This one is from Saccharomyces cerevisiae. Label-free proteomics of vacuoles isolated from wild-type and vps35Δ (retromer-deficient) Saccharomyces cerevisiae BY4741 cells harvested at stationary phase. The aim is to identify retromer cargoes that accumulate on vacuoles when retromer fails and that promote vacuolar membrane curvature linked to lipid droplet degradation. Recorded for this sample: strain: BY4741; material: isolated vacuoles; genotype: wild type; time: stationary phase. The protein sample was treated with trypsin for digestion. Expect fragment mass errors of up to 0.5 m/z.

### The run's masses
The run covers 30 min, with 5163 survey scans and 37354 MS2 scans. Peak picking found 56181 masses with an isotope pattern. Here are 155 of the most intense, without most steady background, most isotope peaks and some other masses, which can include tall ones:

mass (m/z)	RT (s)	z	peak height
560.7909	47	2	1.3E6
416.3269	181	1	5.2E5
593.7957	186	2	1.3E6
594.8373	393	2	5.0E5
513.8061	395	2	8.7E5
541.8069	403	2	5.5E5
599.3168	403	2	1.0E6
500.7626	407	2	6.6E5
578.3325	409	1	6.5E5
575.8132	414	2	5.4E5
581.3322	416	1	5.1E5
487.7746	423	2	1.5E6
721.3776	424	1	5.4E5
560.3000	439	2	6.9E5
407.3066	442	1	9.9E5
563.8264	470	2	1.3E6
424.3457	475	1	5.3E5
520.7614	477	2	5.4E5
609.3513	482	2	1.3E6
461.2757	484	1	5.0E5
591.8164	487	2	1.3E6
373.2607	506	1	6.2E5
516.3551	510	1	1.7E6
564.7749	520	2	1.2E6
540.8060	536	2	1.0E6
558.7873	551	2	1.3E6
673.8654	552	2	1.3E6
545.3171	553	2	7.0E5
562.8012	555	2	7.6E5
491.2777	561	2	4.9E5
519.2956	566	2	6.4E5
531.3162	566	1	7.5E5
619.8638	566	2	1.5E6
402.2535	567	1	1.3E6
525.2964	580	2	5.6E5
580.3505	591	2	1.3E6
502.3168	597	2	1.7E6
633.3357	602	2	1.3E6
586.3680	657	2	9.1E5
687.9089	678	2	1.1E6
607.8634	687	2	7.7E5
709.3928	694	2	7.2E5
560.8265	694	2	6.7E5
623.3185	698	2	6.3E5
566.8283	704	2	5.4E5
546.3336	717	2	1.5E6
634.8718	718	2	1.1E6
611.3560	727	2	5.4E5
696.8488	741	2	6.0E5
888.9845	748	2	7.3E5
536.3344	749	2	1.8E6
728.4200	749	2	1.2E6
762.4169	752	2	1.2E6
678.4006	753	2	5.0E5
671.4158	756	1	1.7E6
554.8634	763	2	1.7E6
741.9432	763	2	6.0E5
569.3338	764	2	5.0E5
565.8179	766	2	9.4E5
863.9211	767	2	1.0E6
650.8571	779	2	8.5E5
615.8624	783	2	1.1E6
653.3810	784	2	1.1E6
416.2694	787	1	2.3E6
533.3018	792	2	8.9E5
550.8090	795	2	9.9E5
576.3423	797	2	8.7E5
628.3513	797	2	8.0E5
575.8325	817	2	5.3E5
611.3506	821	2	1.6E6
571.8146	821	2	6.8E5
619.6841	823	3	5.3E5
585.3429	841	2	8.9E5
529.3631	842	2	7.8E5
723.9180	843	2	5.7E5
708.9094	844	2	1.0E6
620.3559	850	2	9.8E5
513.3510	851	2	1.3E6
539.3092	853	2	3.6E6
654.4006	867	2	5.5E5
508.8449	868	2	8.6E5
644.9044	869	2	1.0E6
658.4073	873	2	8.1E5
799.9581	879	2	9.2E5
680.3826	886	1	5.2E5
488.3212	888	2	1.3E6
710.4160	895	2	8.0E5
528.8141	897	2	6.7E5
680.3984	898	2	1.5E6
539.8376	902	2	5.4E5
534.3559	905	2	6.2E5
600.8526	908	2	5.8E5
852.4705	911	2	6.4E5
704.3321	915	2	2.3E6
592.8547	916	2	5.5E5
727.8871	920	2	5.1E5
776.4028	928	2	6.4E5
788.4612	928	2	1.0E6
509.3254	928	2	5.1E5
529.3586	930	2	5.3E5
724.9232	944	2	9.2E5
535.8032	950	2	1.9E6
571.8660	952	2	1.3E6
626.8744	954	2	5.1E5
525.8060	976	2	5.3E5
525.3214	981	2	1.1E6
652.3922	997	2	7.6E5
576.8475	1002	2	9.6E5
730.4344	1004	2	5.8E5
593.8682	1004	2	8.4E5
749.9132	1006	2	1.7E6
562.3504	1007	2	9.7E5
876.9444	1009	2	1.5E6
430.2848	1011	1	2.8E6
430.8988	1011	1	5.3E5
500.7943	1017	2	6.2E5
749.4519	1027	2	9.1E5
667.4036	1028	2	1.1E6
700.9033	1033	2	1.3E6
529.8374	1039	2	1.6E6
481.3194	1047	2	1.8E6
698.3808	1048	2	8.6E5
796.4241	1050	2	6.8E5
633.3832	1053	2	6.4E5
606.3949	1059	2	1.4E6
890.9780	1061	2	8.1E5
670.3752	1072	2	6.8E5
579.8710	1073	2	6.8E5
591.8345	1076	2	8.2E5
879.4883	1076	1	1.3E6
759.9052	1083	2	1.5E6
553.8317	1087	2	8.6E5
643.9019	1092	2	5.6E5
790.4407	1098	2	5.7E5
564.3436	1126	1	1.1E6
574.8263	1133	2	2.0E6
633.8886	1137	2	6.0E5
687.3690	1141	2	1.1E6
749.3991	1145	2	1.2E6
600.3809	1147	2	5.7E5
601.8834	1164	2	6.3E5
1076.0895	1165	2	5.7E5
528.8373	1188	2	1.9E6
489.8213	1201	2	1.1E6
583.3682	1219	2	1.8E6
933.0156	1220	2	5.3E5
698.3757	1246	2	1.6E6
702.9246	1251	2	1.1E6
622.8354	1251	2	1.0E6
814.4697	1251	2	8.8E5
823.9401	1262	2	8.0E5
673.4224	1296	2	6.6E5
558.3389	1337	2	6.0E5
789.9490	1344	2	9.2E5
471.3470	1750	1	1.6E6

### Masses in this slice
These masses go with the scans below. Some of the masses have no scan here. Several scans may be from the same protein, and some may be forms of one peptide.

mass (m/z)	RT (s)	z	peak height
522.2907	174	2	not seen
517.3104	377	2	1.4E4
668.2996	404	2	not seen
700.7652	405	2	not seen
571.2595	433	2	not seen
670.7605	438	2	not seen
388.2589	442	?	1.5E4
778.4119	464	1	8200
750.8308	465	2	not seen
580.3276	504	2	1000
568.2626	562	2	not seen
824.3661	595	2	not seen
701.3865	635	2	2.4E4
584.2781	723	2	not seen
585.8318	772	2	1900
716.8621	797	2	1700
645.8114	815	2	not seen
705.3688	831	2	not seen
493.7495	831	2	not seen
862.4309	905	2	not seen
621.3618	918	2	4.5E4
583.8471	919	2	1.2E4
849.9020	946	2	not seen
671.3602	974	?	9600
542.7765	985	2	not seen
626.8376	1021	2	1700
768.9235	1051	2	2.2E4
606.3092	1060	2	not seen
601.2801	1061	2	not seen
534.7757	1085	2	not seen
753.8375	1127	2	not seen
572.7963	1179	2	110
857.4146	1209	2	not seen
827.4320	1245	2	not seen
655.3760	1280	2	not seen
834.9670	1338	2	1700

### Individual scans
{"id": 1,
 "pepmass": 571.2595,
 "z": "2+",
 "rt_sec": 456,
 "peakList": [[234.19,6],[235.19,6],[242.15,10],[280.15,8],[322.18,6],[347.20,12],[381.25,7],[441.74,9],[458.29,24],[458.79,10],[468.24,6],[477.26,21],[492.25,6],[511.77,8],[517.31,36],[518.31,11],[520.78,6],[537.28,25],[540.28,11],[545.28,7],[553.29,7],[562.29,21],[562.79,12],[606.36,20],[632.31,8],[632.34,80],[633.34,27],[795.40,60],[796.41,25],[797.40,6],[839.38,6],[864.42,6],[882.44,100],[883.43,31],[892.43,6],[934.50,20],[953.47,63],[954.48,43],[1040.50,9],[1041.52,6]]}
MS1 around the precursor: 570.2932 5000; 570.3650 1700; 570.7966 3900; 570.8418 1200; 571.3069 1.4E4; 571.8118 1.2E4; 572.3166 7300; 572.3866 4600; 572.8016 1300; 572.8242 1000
Possible identities:
1. TSASYDDVQR, 99%
Protein: Vacuole transporter chaperone complex subunit 5 (VTC5, P38966)
Annotation:
| m/z | ion |
|---|---|
| 242.15 | b3-H2O |
| 347.20 | b4 |
| 441.74 | y7²⁺ |
| 468.24 | y8-H2O²⁺ |
| 477.26 | y8²⁺ |
| 492.25 | b5-H2O |
| 511.77 | y9-H2O²⁺ |
| 517.31 | y4 |
| 518.31 | y4+i |
| 520.78 | y9²⁺ |
| 562.29 | prec-H2O²⁺ |
| 632.34 | y5 |
| 633.34 | y5+i |
| 795.40 | y6 |
| 796.41 | y6+i |
| 839.38 | b8 |
| 864.42 | y7-H2O |
| 882.44 | y7 |
| 883.43 | y7+i |
| 953.47 | y8 |
| 954.48 | y8+i |
| 1040.50 | y9 |
| 1041.52 | y9+i |

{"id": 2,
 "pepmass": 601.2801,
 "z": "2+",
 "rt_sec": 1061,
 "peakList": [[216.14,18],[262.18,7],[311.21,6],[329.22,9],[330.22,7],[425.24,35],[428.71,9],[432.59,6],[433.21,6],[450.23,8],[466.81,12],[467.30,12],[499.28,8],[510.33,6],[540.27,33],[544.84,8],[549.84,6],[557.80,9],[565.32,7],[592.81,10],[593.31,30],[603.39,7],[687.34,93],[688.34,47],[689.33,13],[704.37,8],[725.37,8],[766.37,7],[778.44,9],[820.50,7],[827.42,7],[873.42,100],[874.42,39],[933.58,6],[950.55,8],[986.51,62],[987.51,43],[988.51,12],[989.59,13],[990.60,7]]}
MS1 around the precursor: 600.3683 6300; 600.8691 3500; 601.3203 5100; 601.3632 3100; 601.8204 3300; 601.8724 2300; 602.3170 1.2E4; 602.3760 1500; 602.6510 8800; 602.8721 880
Possible identities:
1. SQIWFDYDK, 99%
Protein: Putative uncharacterized protein YLR173W (YLR173W, Q06247)
Annotation:
| m/z | ion |
|---|---|
| 216.14 | b2 |
| 262.18 | y2 |
| 311.21 | b3-H2O |
| 329.22 | b3 |
| 425.24 | y3 |
| 540.27 | y4 |
| 557.80 | y8²⁺ |
| 687.34 | y5 |
| 688.34 | y5+i |
| 873.42 | y6 |
| 874.42 | y6+i |
| 986.51 | y7 |
| 987.51 | y7+i |

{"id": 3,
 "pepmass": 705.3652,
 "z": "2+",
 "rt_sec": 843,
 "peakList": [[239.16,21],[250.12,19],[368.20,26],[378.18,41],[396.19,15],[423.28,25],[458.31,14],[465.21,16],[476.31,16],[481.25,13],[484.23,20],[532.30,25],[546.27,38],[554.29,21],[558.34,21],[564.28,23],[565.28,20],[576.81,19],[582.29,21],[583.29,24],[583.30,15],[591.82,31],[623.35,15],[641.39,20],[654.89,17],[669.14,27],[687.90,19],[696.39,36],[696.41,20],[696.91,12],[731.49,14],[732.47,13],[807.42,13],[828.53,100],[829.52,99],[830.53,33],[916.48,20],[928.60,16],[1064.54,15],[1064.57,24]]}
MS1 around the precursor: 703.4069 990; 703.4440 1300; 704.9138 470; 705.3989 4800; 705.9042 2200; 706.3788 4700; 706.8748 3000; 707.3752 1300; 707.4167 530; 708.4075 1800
Possible identities:
1. EHESVPGVVESLK, 99%
Protein: Isocitrate dehydrogenase [NAD] subunit 1, mitochondrial (IDH1, P28834)
Annotation:
| m/z | ion |
|---|---|
| 239.16 | a2 |
| 368.20 | a3 |
| 378.18 | b3-H2O |
| 396.19 | b3 |
| 458.31 | y4-H2O |
| 465.21 | b4-H2O |
| 476.31 | y4 |
| 554.29 | a5 |
| 558.34 | y5-NH3 |
| 564.28 | b5-H2O |
| 582.29 | b5 |
| 696.39 | prec-H2O²⁺ |
| 731.49 | y7 |
| 828.53 | y8 |
| 916.48 | b9-H2O |

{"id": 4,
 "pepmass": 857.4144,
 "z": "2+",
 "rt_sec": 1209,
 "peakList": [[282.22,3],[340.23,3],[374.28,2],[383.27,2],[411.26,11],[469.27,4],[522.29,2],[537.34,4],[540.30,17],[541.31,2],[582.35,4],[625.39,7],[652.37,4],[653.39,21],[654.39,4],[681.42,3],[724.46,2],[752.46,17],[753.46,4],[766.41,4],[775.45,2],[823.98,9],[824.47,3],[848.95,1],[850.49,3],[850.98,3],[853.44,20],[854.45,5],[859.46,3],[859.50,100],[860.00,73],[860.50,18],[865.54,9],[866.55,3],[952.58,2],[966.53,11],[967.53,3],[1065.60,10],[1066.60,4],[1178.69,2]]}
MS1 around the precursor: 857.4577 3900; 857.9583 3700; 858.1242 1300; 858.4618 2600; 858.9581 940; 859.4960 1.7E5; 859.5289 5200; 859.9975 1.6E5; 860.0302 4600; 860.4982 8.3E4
Possible identities:
1. M(+15.99)IDSSLEFDTALIDK, 60%
Protein: Vacuole transporter chaperone complex subunit 5 (VTC5, P38966), if the peptide is right
Annotation: -

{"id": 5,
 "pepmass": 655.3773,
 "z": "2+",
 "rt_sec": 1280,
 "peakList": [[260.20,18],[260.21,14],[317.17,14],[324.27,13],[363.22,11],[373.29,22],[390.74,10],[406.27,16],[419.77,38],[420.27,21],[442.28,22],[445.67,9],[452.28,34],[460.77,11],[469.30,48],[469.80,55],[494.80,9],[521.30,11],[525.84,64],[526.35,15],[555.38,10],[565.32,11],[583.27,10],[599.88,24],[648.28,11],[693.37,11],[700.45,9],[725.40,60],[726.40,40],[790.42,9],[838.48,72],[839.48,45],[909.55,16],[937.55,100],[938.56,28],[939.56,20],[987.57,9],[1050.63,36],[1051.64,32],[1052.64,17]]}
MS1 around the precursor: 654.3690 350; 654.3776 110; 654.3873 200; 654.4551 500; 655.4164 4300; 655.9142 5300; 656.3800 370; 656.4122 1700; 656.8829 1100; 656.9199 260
Possible identities:
1. GDRIPADLVLLQ, 99%
Protein: Phospholipid-transporting ATPase NEO1 (NEO1, P40527)
Annotation:
| m/z | ion |
|---|---|
| 260.20 | y2 |
| 363.22 | b7²⁺ |
| 373.29 | y3 |
| 419.77 | b8²⁺ |
| 442.28 | b4 |
| 469.30 | b9²⁺ |
| 521.30 | b5-H2O |
| 525.84 | b10²⁺ |
| 700.45 | y6 |
| 725.40 | b7 |
| 838.48 | b8 |
| 839.48 | b8+i |
| 909.55 | a9 |
| 937.55 | b9 |
| 938.56 | b9+i |
| 1050.63 | b10 |

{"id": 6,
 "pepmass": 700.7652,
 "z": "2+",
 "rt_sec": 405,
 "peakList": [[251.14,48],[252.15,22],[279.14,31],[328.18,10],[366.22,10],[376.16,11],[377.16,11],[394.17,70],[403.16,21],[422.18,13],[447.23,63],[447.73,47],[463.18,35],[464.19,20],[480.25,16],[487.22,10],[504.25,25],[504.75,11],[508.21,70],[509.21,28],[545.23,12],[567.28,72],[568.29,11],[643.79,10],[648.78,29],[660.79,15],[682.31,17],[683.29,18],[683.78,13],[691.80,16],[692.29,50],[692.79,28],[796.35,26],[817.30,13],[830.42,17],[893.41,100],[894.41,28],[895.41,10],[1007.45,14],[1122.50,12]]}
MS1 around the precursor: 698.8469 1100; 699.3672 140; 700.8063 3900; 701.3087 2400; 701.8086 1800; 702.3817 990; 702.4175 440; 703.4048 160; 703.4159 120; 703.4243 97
Possible identities:
1. DYDNPNDSGM(+15.99)EK, 99%
Protein: Vacuole transporter chaperone complex subunit 5 (VTC5, P38966)
Annotation:
| m/z | ion |
|---|---|
| 251.14 | a2 |
| 279.14 | b2 |
| 366.22 | a3 |
| 376.16 | b3-H2O |
| 377.16 | b3-NH3 |
| 394.17 | b3 |
| 447.23 | y8²⁺ |
| 463.18 | y4-NH3 |
| 480.25 | y4 |
| 504.25 | y9²⁺ |
| 508.21 | b4 |
| 509.21 | b4+i |
| 567.28 | y5 |
| 568.29 | y5+i |
| 682.31 | y6 |
| 691.80 | prec-H2O²⁺ |
| 796.35 | y7 |
| 817.30 | b7-NH3 |
| 893.41 | y8 |
| 894.41 | y8+i |
| 1007.45 | y9 |
| 1122.50 | y10 |

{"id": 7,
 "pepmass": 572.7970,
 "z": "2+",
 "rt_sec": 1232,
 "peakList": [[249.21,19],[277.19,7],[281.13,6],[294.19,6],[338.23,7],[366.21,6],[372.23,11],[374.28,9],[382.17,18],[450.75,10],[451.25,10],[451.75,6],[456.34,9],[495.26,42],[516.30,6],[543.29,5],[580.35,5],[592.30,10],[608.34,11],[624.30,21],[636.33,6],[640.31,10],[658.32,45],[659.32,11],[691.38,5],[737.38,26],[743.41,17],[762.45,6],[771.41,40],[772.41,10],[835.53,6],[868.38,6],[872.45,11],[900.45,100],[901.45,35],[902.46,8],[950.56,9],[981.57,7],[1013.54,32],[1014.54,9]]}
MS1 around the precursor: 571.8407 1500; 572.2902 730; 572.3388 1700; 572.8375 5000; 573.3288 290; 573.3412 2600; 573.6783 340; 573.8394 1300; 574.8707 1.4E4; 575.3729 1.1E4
Possible identities:
1. YLEHDLELL, 99%
Protein: Phospholipid-transporting ATPase NEO1 (NEO1, P40527)
Annotation:
| m/z | ion |
|---|---|
| 249.21 | a2 |
| 277.19 | b2 |
| 374.28 | y3 |
| 450.75 | b7²⁺ |
| 543.29 | b4 |
| 640.31 | b5-H2O |
| 658.32 | b5 |
| 659.32 | b5+i |
| 743.41 | a6 |
| 771.41 | b6 |
| 772.41 | b6+i |
| 868.38 | y7 |
| 872.45 | a7 |
| 900.45 | b7 |
| 901.45 | b7+i |
| 981.57 | y8 |
| 1013.54 | b8 |
| 1014.54 | b8+i |

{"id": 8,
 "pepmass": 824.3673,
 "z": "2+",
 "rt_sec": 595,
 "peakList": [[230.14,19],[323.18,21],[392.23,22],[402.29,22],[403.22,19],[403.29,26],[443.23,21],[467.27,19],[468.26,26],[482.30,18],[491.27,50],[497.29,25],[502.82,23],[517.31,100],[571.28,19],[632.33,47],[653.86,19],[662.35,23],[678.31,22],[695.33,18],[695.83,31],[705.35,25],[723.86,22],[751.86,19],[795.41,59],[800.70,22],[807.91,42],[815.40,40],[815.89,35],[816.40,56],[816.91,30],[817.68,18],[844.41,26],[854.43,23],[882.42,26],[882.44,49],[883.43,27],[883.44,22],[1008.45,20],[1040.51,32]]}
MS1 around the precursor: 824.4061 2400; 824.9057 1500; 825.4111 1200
Relative to scan 1, the neutral mass is about 506.22 Da heavier. Shared peaks include that scan's y4, y5, y6, y7 and y9.
Possible identities:
1. FGSQSTSASYDDVQR, 99%
Protein: Vacuole transporter chaperone complex subunit 5 (VTC5, P38966)
Annotation:
| m/z | ion |
|---|---|
| 392.23 | a4 |
| 402.29 | y3 |
| 403.29 | b4-NH3 |
| 468.26 | y8-H2O²⁺ |
| 517.31 | y4 |
| 571.28 | y10²⁺ |
| 632.33 | y5 |
| 678.31 | b7-NH3 |
| 695.33 | b7 |
| 795.41 | y6 |
| 815.40 | prec-H2O²⁺ |
| 882.44 | y7 |
| 883.43 | y7+i |
| 1040.51 | y9 |

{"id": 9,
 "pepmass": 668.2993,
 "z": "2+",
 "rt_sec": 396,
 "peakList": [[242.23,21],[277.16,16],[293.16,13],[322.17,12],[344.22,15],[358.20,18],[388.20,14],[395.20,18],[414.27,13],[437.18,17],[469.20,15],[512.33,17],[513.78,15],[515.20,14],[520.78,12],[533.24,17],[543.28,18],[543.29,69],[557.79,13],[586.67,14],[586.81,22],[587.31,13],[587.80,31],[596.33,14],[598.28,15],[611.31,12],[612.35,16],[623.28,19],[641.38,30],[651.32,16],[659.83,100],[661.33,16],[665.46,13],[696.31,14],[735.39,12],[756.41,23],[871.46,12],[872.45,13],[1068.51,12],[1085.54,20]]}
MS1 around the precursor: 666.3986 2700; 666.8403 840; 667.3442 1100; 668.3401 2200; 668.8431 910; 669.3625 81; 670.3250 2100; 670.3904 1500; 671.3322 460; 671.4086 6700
Possible identities:
1. YSSGANDEVTHR, 99%
Protein: L-lactate dehydrogenase (cytochrome) (CYB2, P00175)
Annotation:
| m/z | ion |
|---|---|
| 395.20 | b4 |
| 512.33 | y4 |
| 543.29 | y10²⁺ |
| 586.81 | y11²⁺ |
| 641.38 | y5 |
| 756.41 | y6 |
| 1068.51 | y10-NH3 |
| 1085.54 | y10 |

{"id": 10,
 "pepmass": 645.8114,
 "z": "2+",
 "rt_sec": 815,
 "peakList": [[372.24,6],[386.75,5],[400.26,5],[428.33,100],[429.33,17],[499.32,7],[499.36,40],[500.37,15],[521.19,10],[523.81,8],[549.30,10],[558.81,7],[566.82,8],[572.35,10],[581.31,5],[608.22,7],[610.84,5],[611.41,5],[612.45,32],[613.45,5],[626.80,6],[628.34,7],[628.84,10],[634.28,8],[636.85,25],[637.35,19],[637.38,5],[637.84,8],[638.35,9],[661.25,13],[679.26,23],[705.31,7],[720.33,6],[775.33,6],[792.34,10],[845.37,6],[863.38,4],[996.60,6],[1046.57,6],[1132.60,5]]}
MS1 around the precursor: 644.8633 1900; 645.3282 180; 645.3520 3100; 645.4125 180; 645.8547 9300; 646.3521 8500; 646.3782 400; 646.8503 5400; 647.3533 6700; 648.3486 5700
Possible identities: no reliable match

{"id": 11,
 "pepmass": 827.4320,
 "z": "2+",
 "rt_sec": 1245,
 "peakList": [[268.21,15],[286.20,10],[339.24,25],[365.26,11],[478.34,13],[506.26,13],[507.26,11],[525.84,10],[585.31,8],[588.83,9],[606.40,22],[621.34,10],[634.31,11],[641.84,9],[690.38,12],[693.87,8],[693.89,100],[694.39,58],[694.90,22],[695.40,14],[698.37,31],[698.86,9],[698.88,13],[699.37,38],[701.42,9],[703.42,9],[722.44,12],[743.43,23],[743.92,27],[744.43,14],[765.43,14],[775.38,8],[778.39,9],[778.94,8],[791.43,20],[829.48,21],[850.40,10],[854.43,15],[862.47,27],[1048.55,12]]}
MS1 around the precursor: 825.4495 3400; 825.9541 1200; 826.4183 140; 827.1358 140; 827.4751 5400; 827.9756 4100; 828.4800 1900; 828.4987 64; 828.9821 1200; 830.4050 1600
Possible identities:
1. PAVPIQWATAIDESR, 99%
Protein: Alpha-1,3/1,6-mannosyltransferase ALG2 (ALG2, P43636)
Annotation:
| m/z | ion |
|---|---|
| 268.21 | b3 |
| 365.26 | b4 |
| 478.34 | b5 |
| 506.26 | y4 |
| 588.83 | y10²⁺ |
| 606.40 | b6 |
| 690.38 | y6 |
| 693.89 | y12²⁺ |
| 743.43 | y13²⁺ |
| 775.38 | b7-NH3 |
| 778.94 | y14²⁺ |
| 791.43 | y7 |
| 862.47 | y8 |
| 1048.55 | y9 |

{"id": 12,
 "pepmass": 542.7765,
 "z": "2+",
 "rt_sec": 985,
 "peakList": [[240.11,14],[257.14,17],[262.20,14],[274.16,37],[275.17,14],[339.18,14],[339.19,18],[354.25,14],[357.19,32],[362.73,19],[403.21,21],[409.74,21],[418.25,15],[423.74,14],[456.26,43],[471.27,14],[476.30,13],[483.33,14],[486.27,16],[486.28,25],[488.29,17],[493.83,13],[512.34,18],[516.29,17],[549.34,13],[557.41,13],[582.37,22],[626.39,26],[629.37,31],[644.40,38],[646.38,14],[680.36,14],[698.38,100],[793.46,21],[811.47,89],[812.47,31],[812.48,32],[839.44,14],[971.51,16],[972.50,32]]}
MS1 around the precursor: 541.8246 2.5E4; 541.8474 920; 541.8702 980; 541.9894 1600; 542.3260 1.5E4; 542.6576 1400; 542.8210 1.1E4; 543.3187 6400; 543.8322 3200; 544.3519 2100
Possible identities:
1. IC(+57.02)LELVHSN, 99%
Protein: Vacuole transporter chaperone complex subunit 5 (VTC5, P38966)
Annotation:
| m/z | ion |
|---|---|
| 274.16 | b2 |
| 339.19 | y3-H2O |
| 357.19 | y3 |
| 456.26 | y4 |
| 486.28 | y8²⁺ |
| 488.29 | a4 |
| 516.29 | b4 |
| 629.37 | b5 |
| 680.36 | y6-H2O |
| 698.38 | y6 |
| 793.46 | y7-H2O |
| 811.47 | y7 |
| 812.47 | y7+i |
| 971.51 | y8 |

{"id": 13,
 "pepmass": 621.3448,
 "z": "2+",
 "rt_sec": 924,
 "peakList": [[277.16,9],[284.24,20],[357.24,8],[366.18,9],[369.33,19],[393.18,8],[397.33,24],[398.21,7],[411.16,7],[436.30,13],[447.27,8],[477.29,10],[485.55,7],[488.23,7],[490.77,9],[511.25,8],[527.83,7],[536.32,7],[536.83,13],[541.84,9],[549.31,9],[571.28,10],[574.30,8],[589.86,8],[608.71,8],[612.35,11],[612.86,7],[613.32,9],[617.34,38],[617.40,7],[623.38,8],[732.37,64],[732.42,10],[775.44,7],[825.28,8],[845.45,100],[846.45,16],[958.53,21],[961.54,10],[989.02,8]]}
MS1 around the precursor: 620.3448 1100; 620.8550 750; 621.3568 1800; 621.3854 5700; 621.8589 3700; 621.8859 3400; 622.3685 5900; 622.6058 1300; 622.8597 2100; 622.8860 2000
Possible identities:
1. AVLILDQQGER, 99%
Protein: Coatomer subunit zeta (RET3, P53600)
Annotation:
| m/z | ion |
|---|---|
| 284.24 | b3 |
| 369.33 | a4 |
| 397.33 | b4 |
| 398.21 | b4+i |
| 536.32 | y9²⁺ |
| 612.35 | prec-H2O²⁺ |
| 617.34 | y5 |
| 732.37 | y6 |
| 845.45 | y7 |
| 846.45 | y7+i |
| 958.53 | y8 |

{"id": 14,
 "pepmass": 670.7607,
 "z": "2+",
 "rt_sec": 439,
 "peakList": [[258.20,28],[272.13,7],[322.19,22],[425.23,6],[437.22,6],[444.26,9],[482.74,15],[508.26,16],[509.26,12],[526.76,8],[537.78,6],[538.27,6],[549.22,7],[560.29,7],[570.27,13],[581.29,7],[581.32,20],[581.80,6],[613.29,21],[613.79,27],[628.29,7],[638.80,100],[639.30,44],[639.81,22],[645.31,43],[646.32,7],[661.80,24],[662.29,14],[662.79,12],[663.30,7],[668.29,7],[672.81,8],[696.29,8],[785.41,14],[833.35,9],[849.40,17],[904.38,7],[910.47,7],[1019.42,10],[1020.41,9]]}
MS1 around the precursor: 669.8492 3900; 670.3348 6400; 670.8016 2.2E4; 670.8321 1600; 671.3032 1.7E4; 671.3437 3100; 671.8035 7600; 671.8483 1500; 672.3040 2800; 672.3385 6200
Possible identities:
1. DSSSDGFHADM(+15.99)R, 99%
Protein: Putative uncharacterized protein YLR173W (YLR173W, Q06247)
Annotation:
| m/z | ion |
|---|---|
| 272.13 | b3-H2O |
| 322.19 | y2 |
| 425.23 | y7²⁺ |
| 437.22 | y3 |
| 482.74 | y8²⁺ |
| 508.26 | y4 |
| 549.22 | b6 |
| 613.29 | y11²⁺ |
| 628.29 | y5-NH3 |
| 645.31 | y5 |
| 646.32 | y5+i |
| 661.80 | prec-H2O²⁺ |
| 668.29 | a7 |
| 696.29 | b7 |
| 833.35 | b8 |
| 849.40 | y7 |
| 904.38 | b9 |
| 1019.42 | b10 |

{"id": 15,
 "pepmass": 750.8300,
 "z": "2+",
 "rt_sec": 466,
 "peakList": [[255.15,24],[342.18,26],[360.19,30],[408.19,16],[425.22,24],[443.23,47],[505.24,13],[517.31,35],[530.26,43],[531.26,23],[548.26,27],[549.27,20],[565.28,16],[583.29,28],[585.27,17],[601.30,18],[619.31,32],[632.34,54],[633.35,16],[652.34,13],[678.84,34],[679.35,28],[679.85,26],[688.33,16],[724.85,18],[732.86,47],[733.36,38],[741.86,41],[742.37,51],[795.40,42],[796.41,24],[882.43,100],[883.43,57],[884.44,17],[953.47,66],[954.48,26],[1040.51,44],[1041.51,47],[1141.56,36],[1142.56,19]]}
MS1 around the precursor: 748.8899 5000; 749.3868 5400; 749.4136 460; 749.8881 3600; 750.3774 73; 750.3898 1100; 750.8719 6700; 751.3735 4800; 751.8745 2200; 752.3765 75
Relative to scan 8, the neutral mass is about 147.07 Da lighter. Shared peaks include that scan's y4, y5, y6, y7 and y9. Moved by the same mass: scan 8's b7 to 548.26 (b6 here).
Possible identities:
1. GSQSTSASYDDVQR, 99%
Protein: Vacuole transporter chaperone complex subunit 5 (VTC5, P38966)
Annotation:
| m/z | ion |
|---|---|
| 255.15 | b3-H2O |
| 342.18 | b4-H2O |
| 360.19 | b4 |
| 443.23 | b5-H2O |
| 517.31 | y4 |
| 530.26 | b6-H2O |
| 548.26 | b6 |
| 601.30 | b7-H2O |
| 619.31 | b7 |
| 632.34 | y5 |
| 633.35 | y5+i |
| 678.84 | y12²⁺ |
| 688.33 | b8-H2O |
| 741.86 | prec-H2O²⁺ |
| 795.40 | y6 |
| 796.41 | y6+i |
| 882.43 | y7 |
| 883.43 | y7+i |
| 953.47 | y8 |
| 954.48 | y8+i |
| 1040.51 | y9 |
| 1141.56 | y10 |
| 1142.56 | y10+i |

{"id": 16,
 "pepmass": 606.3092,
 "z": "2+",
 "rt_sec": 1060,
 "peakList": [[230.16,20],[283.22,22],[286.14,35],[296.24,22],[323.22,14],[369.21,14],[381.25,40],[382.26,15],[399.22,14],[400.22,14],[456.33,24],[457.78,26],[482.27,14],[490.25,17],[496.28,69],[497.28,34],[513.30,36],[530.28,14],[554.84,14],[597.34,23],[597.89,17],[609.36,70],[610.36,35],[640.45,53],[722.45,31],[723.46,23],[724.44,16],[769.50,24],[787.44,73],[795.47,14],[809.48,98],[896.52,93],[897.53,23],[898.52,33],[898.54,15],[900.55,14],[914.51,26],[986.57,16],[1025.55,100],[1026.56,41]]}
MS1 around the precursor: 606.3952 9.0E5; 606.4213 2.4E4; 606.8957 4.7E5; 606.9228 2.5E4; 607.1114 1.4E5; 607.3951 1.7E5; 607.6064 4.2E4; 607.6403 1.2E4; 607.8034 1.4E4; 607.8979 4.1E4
Possible identities:
1. SVESSIIDFSK, 99%
Protein: Vacuole transporter chaperone complex subunit 5 (VTC5, P38966)
Annotation:
| m/z | ion |
|---|---|
| 296.24 | y5-H2O²⁺ |
| 381.25 | y3 |
| 490.25 | b5 |
| 496.28 | y4 |
| 513.30 | y9²⁺ |
| 597.34 | prec-H2O²⁺ |
| 609.36 | y5 |
| 610.36 | y5+i |
| 722.45 | y6 |
| 809.48 | y7 |
| 896.52 | y8 |
| 897.53 | y8+i |
| 1025.55 | y9 |
| 1026.56 | y9+i |

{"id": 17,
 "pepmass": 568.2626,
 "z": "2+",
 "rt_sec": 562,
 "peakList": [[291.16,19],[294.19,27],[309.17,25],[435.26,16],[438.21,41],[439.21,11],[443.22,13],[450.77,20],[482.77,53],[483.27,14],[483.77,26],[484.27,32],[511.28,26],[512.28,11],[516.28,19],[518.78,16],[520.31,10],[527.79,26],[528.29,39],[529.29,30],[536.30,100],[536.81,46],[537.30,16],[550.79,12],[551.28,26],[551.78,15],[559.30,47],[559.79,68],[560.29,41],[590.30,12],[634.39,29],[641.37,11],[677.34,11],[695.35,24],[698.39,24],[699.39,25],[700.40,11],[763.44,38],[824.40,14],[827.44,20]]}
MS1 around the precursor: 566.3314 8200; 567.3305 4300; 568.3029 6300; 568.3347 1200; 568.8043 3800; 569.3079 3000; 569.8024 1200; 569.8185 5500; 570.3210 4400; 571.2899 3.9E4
Possible identities:
1. NGHEGISFM(+15.99)K, 99%
Protein: Vacuole transporter chaperone complex subunit 5 (VTC5, P38966)
Annotation:
| m/z | ion |
|---|---|
| 291.16 | b3-H2O |
| 294.19 | y2 |
| 309.17 | b3 |
| 438.21 | b4 |
| 439.21 | b4+i |
| 482.77 | y8²⁺ |
| 511.28 | y4-NH3 or y9²⁺ |
| 528.29 | y4 |
| 559.30 | prec-H2O²⁺ |
| 590.30 | b6-H2O |
| 641.37 | y5 |
| 677.34 | b7-H2O |
| 695.35 | b7 |
| 698.39 | y6 |
| 824.40 | b8-H2O |
| 827.44 | y7 |

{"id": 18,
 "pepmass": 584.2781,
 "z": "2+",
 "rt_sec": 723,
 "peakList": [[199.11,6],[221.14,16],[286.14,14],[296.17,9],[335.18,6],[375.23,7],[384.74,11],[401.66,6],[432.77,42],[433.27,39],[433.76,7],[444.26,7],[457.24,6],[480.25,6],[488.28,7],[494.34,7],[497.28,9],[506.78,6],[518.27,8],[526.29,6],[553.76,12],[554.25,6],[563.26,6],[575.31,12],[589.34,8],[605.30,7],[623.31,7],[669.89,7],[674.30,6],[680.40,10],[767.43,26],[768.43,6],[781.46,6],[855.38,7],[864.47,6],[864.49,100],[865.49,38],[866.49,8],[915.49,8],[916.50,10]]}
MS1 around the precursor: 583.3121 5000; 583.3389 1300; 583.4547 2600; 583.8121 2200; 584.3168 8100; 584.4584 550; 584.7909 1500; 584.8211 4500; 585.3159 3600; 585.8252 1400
Possible identities:
1. SSEPSGESFIK, 99%
Protein: Phospholipid-transporting ATPase NEO1 (NEO1, P40527)
Annotation:
| m/z | ion |
|---|---|
| 286.14 | b3-H2O |
| 432.77 | y8²⁺ |
| 488.28 | b5 |
| 494.34 | y4 |
| 497.28 | y9²⁺ |
| 575.31 | prec-H2O²⁺ |
| 605.30 | y5-H2O |
| 623.31 | y5 |
| 674.30 | b7 |
| 680.40 | y6 |
| 767.43 | y7 |
| 768.43 | y7+i |
| 864.49 | y8 |
| 865.49 | y8+i |

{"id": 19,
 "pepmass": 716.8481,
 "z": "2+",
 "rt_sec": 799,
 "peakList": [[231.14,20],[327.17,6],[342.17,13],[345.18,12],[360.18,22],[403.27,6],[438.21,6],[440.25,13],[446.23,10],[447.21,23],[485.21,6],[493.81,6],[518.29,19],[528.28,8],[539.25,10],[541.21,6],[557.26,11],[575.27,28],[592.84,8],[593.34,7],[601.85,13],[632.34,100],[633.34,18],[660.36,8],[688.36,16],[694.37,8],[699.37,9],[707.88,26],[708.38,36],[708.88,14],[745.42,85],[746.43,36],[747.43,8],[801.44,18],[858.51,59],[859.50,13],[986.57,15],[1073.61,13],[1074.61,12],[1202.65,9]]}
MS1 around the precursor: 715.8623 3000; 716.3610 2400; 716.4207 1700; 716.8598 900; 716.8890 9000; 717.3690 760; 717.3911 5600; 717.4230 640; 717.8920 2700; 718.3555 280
Possible identities:
1. TEESQLLNDEVR, 99%
Protein: Putative uncharacterized protein YLR173W (YLR173W, Q06247)
Annotation:
| m/z | ion |
|---|---|
| 231.14 | b2 |
| 342.17 | b3-H2O |
| 360.18 | b3 |
| 403.27 | y3 |
| 447.21 | b4 |
| 493.81 | y8²⁺ |
| 518.29 | y4 |
| 528.28 | y9-H2O²⁺ |
| 557.26 | b5-H2O |
| 575.27 | b5 |
| 592.84 | y10-H2O²⁺ |
| 601.85 | y10²⁺ |
| 632.34 | y5 |
| 633.34 | y5+i |
| 660.36 | a6 |
| 688.36 | b6 |
| 707.88 | prec-H2O²⁺ |
| 745.42 | y6 |
| 746.43 | y6+i |
| 801.44 | b7 |
| 858.51 | y7 |
| 859.50 | y7+i |
| 986.57 | y8 |
| 1073.61 | y9 |
| 1202.65 | y10 |

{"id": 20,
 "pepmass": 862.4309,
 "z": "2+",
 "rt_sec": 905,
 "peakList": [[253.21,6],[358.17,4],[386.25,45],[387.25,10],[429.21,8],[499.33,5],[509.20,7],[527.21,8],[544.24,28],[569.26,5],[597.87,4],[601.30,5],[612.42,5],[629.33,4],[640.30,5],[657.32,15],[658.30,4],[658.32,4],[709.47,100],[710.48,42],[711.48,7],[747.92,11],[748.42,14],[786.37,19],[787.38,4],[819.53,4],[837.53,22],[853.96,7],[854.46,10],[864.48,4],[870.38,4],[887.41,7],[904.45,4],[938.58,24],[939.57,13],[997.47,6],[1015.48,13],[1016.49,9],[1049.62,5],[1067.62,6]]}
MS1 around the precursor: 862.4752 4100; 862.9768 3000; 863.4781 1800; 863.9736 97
Possible identities:
1. ADNQDLETQPLLRPN, 99%
Protein: Putative uncharacterized protein YLR173W (YLR173W, Q06247)
Annotation:
| m/z | ion |
|---|---|
| 386.25 | y3 |
| 387.25 | y3+i |
| 429.21 | b4 |
| 499.33 | y4 |
| 527.21 | b5-NH3 |
| 544.24 | b5 |
| 612.42 | y5 |
| 629.33 | a6 |
| 640.30 | b6-NH3 |
| 657.32 | b6 |
| 658.30 | b6+i |
| 709.47 | y6 |
| 710.48 | y6+i |
| 747.92 | b13²⁺ |
| 786.37 | b7 |
| 787.38 | b7+i |
| 819.53 | y7-H2O |
| 837.53 | y7 |
| 870.38 | b8-NH3 |
| 887.41 | b8 |
| 938.58 | y8 |
| 939.57 | y8+i |
| 997.47 | b9-H2O |
| 1015.48 | b9 |
| 1016.49 | b9+i |
| 1049.62 | y9-H2O |
| 1067.62 | y9 |

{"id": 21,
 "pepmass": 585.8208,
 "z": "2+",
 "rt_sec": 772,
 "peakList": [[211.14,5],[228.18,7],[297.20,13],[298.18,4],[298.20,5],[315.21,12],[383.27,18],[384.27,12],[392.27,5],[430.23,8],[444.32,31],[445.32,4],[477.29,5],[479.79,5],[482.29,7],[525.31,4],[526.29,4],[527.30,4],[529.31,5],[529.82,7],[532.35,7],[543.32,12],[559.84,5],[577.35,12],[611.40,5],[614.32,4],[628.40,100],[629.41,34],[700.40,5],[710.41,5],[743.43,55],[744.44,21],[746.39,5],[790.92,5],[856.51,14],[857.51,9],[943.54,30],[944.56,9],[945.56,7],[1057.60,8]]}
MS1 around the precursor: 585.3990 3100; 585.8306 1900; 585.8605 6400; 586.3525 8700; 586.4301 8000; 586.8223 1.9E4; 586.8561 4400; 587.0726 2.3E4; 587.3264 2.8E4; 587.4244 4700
Possible identities:
1. INSLDPSPISK, 99%
Protein: Vacuole transporter chaperone complex subunit 5 (VTC5, P38966)
Annotation:
| m/z | ion |
|---|---|
| 211.14 | b2-NH3 |
| 228.18 | b2 |
| 297.20 | b3-H2O |
| 315.21 | b3 |
| 444.32 | y4 |
| 445.32 | y4+i |
| 525.31 | b5-H2O |
| 526.29 | b5-NH3 |
| 529.31 | y10²⁺ |
| 543.32 | b5 |
| 611.40 | y6-NH3 |
| 628.40 | y6 |
| 629.41 | y6+i |
| 710.41 | b7-NH3 |
| 743.43 | y7 |
| 744.44 | y7+i |
| 856.51 | y8 |
| 857.51 | y8+i |
| 943.54 | y9 |
| 944.56 | y9+i |
| 1057.60 | y10 |

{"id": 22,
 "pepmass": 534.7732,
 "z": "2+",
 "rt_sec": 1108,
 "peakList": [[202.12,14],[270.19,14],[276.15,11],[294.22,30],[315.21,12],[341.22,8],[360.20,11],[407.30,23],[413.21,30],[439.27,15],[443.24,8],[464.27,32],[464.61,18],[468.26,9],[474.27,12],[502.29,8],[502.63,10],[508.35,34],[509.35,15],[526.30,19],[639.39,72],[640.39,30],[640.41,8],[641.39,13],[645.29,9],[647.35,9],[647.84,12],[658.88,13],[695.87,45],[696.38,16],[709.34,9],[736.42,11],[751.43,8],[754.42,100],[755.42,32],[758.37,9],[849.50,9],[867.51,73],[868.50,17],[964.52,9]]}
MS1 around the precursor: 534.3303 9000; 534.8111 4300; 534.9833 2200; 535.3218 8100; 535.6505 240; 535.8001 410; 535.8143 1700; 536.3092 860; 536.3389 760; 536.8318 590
Possible identities:
1. SNLDMTIFK, 99%
Protein: Putative uncharacterized protein YLR173W (YLR173W, Q06247)
Annotation:
| m/z | ion |
|---|---|
| 202.12 | b2 |
| 276.15 | y2-H2O |
| 294.22 | y2 |
| 315.21 | b3 |
| 407.30 | y3 |
| 413.21 | b4-NH3 |
| 508.35 | y4 |
| 509.35 | y4+i |
| 639.39 | y5 |
| 640.39 | y5+i |
| 645.29 | b6-NH3 |
| 736.42 | y6-H2O |
| 754.42 | y6 |
| 755.42 | y6+i |
| 758.37 | b7-NH3 |
| 849.50 | y7-H2O |
| 867.51 | y7 |
| 868.50 | y7+i |
| 964.52 | y8-NH3 |

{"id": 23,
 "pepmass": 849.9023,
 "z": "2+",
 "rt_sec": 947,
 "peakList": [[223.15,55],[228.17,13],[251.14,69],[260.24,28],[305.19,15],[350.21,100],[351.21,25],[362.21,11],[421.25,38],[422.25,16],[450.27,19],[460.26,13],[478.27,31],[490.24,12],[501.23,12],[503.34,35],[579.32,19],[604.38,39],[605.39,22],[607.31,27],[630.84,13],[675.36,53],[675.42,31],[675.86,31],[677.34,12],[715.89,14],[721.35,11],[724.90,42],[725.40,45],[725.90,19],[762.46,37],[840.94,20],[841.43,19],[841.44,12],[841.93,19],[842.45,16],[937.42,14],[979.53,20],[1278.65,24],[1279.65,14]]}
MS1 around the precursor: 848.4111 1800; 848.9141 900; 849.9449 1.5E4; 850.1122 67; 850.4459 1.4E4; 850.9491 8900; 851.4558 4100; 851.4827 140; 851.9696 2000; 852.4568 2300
Possible identities:
1. SYVAGENESSATGWLK, 99%
Protein: Alpha-1,3/1,6-mannosyltransferase ALG2 (ALG2, P43636)
Annotation:
| m/z | ion |
|---|---|
| 223.15 | a2 |
| 251.14 | b2 |
| 260.24 | y2 |
| 350.21 | b3 |
| 351.21 | b3+i |
| 421.25 | b4 |
| 450.27 | a5 |
| 460.26 | b5-H2O |
| 478.27 | b5 |
| 490.24 | y9²⁺ |
| 503.34 | y4 |
| 579.32 | a6 |
| 604.38 | y5 |
| 607.31 | b6 |
| 630.84 | y12-H2O²⁺ |
| 675.36 | y6 |
| 715.89 | y14-H2O²⁺ |
| 721.35 | b7 |
| 724.90 | y14²⁺ |
| 762.46 | y7 |
| 840.94 | prec-H2O²⁺ |
| 937.42 | b9 |
| 1278.65 | y12 |
| 1279.65 | y12+i |

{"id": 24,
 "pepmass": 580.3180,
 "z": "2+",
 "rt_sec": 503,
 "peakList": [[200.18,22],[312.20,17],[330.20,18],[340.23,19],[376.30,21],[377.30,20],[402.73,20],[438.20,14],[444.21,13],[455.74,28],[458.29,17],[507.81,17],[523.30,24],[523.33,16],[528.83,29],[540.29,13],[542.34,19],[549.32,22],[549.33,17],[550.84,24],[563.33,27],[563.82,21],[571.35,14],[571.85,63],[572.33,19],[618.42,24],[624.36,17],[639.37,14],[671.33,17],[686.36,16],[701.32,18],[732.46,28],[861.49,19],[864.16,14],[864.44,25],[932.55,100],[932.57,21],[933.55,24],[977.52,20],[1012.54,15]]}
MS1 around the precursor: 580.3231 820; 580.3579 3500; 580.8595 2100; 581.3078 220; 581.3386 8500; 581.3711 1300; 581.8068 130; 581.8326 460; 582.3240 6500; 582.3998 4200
Possible identities:
1. NLAENEITKK, 99%
Protein: Protein GLC8 (GLC8, P41818)
Annotation:
| m/z | ion |
|---|---|
| 200.18 | a2 |
| 376.30 | y3 |
| 523.30 | y9²⁺ |
| 542.34 | b5 |
| 571.35 | prec-H2O²⁺ |
| 618.42 | y5 |
| 671.33 | b6 |
| 732.46 | y6 |
| 861.49 | y7 |
| 932.55 | y8 |

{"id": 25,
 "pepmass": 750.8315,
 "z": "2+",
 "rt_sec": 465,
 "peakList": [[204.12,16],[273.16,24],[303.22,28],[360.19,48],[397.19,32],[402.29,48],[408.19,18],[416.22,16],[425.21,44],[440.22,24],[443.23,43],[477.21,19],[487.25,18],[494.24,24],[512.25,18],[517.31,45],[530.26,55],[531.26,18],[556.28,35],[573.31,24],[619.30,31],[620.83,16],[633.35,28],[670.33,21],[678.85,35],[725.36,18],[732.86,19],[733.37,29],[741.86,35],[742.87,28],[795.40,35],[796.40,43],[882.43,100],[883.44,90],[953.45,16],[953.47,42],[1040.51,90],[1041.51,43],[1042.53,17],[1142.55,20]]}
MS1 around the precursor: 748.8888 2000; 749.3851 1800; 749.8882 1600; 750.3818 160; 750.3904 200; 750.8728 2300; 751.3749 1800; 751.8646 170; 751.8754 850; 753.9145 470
The same precursor as scan 15 and at about the same time. The peaks in common include that scan's b4, b7, y4, y6, y7, y8, y9 and y12²⁺.
Possible identities:
1. GSQSTSASYDDVQR, 99%
Protein: Vacuole transporter chaperone complex subunit 5 (VTC5, P38966)
Annotation:
| m/z | ion |
|---|---|
| 273.16 | b3 |
| 303.22 | y2 |
| 360.19 | b4 |
| 402.29 | y3 |
| 443.23 | b5-H2O |
| 477.21 | y8²⁺ |
| 517.31 | y4 |
| 530.26 | b6-H2O |
| 619.30 | b7 |
| 678.85 | y12²⁺ |
| 741.86 | prec-H2O²⁺ |
| 795.40 | y6 |
| 882.43 | y7 |
| 953.47 | y8 |
| 1040.51 | y9 |
| 1041.51 | y9+i |

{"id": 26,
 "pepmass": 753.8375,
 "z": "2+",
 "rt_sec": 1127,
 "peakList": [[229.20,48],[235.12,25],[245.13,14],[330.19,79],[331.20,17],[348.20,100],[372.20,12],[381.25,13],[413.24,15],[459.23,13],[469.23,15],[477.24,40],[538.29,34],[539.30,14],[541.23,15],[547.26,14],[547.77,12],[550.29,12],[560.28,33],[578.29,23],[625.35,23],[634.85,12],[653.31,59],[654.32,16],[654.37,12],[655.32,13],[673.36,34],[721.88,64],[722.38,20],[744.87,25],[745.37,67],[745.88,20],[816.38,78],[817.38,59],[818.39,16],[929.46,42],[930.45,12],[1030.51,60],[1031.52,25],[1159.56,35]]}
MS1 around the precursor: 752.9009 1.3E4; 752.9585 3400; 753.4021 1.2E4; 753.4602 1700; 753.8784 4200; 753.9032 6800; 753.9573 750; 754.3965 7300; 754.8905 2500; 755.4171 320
Possible identities:
1. M(+15.99)SIETLYDDFEK, 99%
Protein: Oligomycin resistance ATP-dependent permease YOR1 (YOR1, P53049)
Annotation:
| m/z | ion |
|---|---|
| 235.12 | b2 |
| 330.19 | b3-H2O |
| 348.20 | b3 |
| 459.23 | b4-H2O |
| 477.24 | b4 |
| 538.29 | y4 |
| 539.30 | y4+i |
| 550.29 | a5 |
| 560.28 | b5-H2O |
| 578.29 | b5 |
| 653.31 | y5 |
| 654.32 | y5+i |
| 673.36 | b6-H2O |
| 744.87 | prec-H2O²⁺ |
| 816.38 | y6 |
| 929.46 | y7 |
| 930.45 | y7+i |
| 1030.51 | y8 |
| 1031.52 | y8+i |
| 1159.56 | y9 |

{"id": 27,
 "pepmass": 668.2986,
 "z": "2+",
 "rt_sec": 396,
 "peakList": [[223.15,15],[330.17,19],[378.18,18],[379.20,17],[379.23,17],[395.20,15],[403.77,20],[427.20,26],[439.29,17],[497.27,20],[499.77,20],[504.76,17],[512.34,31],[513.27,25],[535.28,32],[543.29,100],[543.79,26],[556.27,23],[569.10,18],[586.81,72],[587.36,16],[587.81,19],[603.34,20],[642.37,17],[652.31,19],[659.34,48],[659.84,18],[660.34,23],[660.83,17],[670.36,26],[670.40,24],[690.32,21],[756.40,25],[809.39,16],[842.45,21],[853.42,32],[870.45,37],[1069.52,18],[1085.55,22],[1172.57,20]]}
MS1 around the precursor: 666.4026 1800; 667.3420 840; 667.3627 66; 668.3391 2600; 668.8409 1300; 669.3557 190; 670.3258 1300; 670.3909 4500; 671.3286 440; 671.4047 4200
The same precursor as scan 9 and at about the same time. The peaks in common include scan 9's b4, y4, y6, y10, y10²⁺ and y11²⁺.
Possible identities:
1. YSSGANDEVTHR, 99%
Protein: L-lactate dehydrogenase (cytochrome) (CYB2, P00175)
Annotation:
| m/z | ion |
|---|---|
| 223.15 | a2 |
| 395.20 | b4 |
| 499.77 | y9²⁺ |
| 512.34 | y4 |
| 543.29 | y10²⁺ |
| 586.81 | y11²⁺ |
| 659.34 | prec-H2O²⁺ |
| 756.40 | y6 |
| 853.42 | y7-NH3 |
| 870.45 | y7 |
| 1085.55 | y10 |
| 1172.57 | y11 |

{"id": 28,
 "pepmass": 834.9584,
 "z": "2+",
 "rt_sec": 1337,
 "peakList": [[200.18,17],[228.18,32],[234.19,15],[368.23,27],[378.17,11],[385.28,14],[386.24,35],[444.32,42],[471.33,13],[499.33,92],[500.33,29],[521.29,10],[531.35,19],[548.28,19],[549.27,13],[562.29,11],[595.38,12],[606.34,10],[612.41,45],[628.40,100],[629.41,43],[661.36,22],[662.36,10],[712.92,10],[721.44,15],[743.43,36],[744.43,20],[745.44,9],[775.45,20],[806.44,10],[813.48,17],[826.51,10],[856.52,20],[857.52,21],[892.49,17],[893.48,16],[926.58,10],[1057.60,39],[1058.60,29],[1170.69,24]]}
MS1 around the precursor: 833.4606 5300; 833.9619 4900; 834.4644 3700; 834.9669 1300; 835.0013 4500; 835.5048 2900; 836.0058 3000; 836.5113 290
Relative to scan 21, the neutral mass is about 498.28 Da heavier. The peaks in common include that scan's y4, y6, y7, y8 and y10. Moved by the same mass: scan 21's b3 to 813.48 (b8 here).
Possible identities:
1. NISALINSLDPSPISK, 99%
Protein: Vacuole transporter chaperone complex subunit 5 (VTC5, P38966)
Annotation:
| m/z | ion |
|---|---|
| 200.18 | a2 |
| 228.18 | b2 |
| 234.19 | y2 |
| 368.23 | b4-H2O |
| 386.24 | b4 |
| 444.32 | y4 |
| 471.33 | a5 |
| 499.33 | b5 |
| 500.33 | b5+i |
| 531.35 | y5 |
| 595.38 | b6-NH3 |
| 612.41 | b6 |
| 628.40 | y6 |
| 629.41 | y6+i |
| 721.44 | y14²⁺ |
| 743.43 | y7 |
| 744.43 | y7+i |
| 813.48 | b8 |
| 856.52 | y8 |
| 926.58 | b9 |
| 1057.60 | y10 |
| 1058.60 | y10+i |
| 1170.69 | y11 |

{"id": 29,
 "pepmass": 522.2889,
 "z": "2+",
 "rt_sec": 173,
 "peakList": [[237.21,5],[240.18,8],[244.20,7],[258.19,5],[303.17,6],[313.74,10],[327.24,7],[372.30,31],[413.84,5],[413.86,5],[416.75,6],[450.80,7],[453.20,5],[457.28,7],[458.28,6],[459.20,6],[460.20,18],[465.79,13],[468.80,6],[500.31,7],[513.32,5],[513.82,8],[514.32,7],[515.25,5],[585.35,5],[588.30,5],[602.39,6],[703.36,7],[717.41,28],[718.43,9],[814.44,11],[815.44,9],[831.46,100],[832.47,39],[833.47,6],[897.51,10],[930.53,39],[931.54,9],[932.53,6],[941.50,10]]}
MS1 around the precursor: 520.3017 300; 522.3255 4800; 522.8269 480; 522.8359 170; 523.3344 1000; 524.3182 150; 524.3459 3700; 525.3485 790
Possible identities:
1. IVNDTEKPK, 99%
Protein: Heat shock protein 42 (HSP42, Q12329)
Annotation:
| m/z | ion |
|---|---|
| 244.20 | y2 |
| 327.24 | b3 |
| 372.30 | y3 |
| 465.79 | y8²⁺ |
| 513.32 | prec-H2O²⁺ |
| 585.35 | y5-NH3 |
| 602.39 | y5 |
| 717.41 | y6 |
| 718.43 | y6+i |
| 814.44 | y7-NH3 |
| 831.46 | y7 |
| 832.47 | y7+i |
| 897.51 | b8 |
| 930.53 | y8 |
| 931.54 | y8+i |

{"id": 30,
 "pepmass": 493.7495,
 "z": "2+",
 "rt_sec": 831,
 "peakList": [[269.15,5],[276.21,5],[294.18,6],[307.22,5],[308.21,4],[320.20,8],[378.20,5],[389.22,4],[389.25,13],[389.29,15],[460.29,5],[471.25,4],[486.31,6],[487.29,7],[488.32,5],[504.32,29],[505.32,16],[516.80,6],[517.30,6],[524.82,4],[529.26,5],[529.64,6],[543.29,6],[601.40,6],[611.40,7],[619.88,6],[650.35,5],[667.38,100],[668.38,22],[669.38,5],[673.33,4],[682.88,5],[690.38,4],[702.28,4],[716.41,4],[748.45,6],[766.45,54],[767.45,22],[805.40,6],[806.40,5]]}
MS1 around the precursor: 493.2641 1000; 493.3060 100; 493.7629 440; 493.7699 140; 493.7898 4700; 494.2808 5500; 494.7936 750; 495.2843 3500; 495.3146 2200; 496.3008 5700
Possible identities:
1. GYVYDLTR, 99%
Protein: L-lactate dehydrogenase (cytochrome) (CYB2, P00175)
Annotation:
| m/z | ion |
|---|---|
| 276.21 | y2 |
| 320.20 | b3 |
| 389.29 | y3 |
| 486.31 | y4-H2O |
| 487.29 | y4-NH3 |
| 504.32 | y4 |
| 650.35 | y5-NH3 |
| 667.38 | y5 |
| 668.38 | y5+i |
| 748.45 | y6-H2O |
| 766.45 | y6 |
| 767.45 | y6+i |

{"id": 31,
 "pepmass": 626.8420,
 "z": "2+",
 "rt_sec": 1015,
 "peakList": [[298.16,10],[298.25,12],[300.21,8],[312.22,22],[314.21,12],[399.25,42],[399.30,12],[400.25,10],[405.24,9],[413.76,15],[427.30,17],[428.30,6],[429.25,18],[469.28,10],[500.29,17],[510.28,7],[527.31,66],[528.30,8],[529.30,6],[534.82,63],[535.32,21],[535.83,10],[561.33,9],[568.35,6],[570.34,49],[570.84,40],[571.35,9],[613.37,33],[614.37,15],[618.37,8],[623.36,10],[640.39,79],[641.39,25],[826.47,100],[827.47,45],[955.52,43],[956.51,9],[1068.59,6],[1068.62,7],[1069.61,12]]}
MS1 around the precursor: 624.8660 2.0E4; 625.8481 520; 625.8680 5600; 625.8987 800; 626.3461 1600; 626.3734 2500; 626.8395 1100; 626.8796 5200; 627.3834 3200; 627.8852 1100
Possible identities:
1. IALEWIQSHR, 99%
Protein: Vacuole transporter chaperone complex subunit 5 (VTC5, P38966)
Annotation:
| m/z | ion |
|---|---|
| 298.25 | b3 |
| 312.22 | y2 |
| 399.25 | y3 |
| 413.76 | y6²⁺ |
| 427.30 | b4 |
| 428.30 | b4+i |
| 469.28 | y7-H2O²⁺ |
| 510.28 | y4-NH3 |
| 527.31 | y4 |
| 528.30 | y4+i |
| 534.82 | y8²⁺ |
| 561.33 | y9-H2O²⁺ |
| 570.34 | y9²⁺ |
| 613.37 | b5 |
| 614.37 | b5+i |
| 623.36 | y5-NH3 |
| 640.39 | y5 |
| 641.39 | y5+i |
| 826.47 | y6 |
| 827.47 | y6+i |
| 955.52 | y7 |
| 956.51 | y7+i |
| 1068.62 | y8 |

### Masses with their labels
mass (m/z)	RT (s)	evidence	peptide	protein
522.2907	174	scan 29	IVNDTEKPK	HSP42
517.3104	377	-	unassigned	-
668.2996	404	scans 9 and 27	YSSGANDEVTHR	CYB2
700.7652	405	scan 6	DYDNPNDSGM(+15.99)EK	VTC5
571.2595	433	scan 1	TSASYDDVQR	VTC5
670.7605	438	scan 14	DSSSDGFHADM(+15.99)R	YLR173W
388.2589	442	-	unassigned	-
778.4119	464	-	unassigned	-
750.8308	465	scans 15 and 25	GSQSTSASYDDVQR	VTC5
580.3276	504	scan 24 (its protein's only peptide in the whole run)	NLAENEITKK	GLC8 (rests on one peptide)
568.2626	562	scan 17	NGHEGISFM(+15.99)K	VTC5
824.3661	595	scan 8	FGSQSTSASYDDVQR	VTC5
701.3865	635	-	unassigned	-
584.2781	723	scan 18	SSEPSGESFIK	NEO1
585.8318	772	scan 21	INSLDPSPISK	VTC5
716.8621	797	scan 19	TEESQLLNDEVR	YLR173W
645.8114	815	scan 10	unassigned	-
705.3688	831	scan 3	EHESVPGVVESLK	IDH1
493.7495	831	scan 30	GYVYDLTR	CYB2
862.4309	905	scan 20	ADNQDLETQPLLRPN	YLR173W
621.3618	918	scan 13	AVLILDQQGER	RET3
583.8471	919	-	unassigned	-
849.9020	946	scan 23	SYVAGENESSATGWLK	ALG2
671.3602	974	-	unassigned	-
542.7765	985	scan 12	IC(+57.02)LELVHSN	VTC5
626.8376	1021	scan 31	IALEWIQSHR	VTC5
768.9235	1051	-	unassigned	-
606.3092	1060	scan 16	SVESSIIDFSK	VTC5
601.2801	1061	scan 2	SQIWFDYDK	YLR173W
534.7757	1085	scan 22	SNLDMTIFK	YLR173W
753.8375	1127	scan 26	M(+15.99)SIETLYDDFEK	YOR1
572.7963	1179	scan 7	YLEHDLELL	NEO1
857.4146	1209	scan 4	M(+15.99)IDSSLEFDTALIDK (uncertain)	VTC5, if the peptide is right
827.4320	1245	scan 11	PAVPIQWATAIDESR	ALG2
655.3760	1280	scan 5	GDRIPADLVLLQ	NEO1
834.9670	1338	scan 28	NISALINSLDPSPISK	VTC5

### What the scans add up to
- Scans 1, 6, 8, 12, 15, 16, 17, 21, 25, 28 and 31: 10 peptides of Vacuole transporter chaperone complex subunit 5 (VTC5, P38966). These scans cover residues 36-47, 80-90, 169-178, 431-456, 549-557 and 732-746 of its 869 residues. Scan 4 may belong here too.
- Scans 2, 14, 19, 20 and 22: 5 peptides of Putative uncharacterized protein YLR173W (YLR173W, Q06247). These scans cover residues 9-35, 127-135, 236-244 and 296-307 of its 608 residues.
- Scans 5, 7 and 18: 3 peptides of Phospholipid-transporting ATPase NEO1 (NEO1, P40527). These scans cover residues 281-303 and 735-743 of its 1151 residues.
- Scans 9, 27 and 30: 2 peptides of L-lactate dehydrogenase (cytochrome) (CYB2, P00175). These scans cover residues 111-118 and 224-235 of its 591 residues.
- Scans 11 and 23: 2 peptides of Alpha-1,3/1,6-mannosyltransferase ALG2 (ALG2, P43636). These scans cover residues 365-395 of its 503 residues.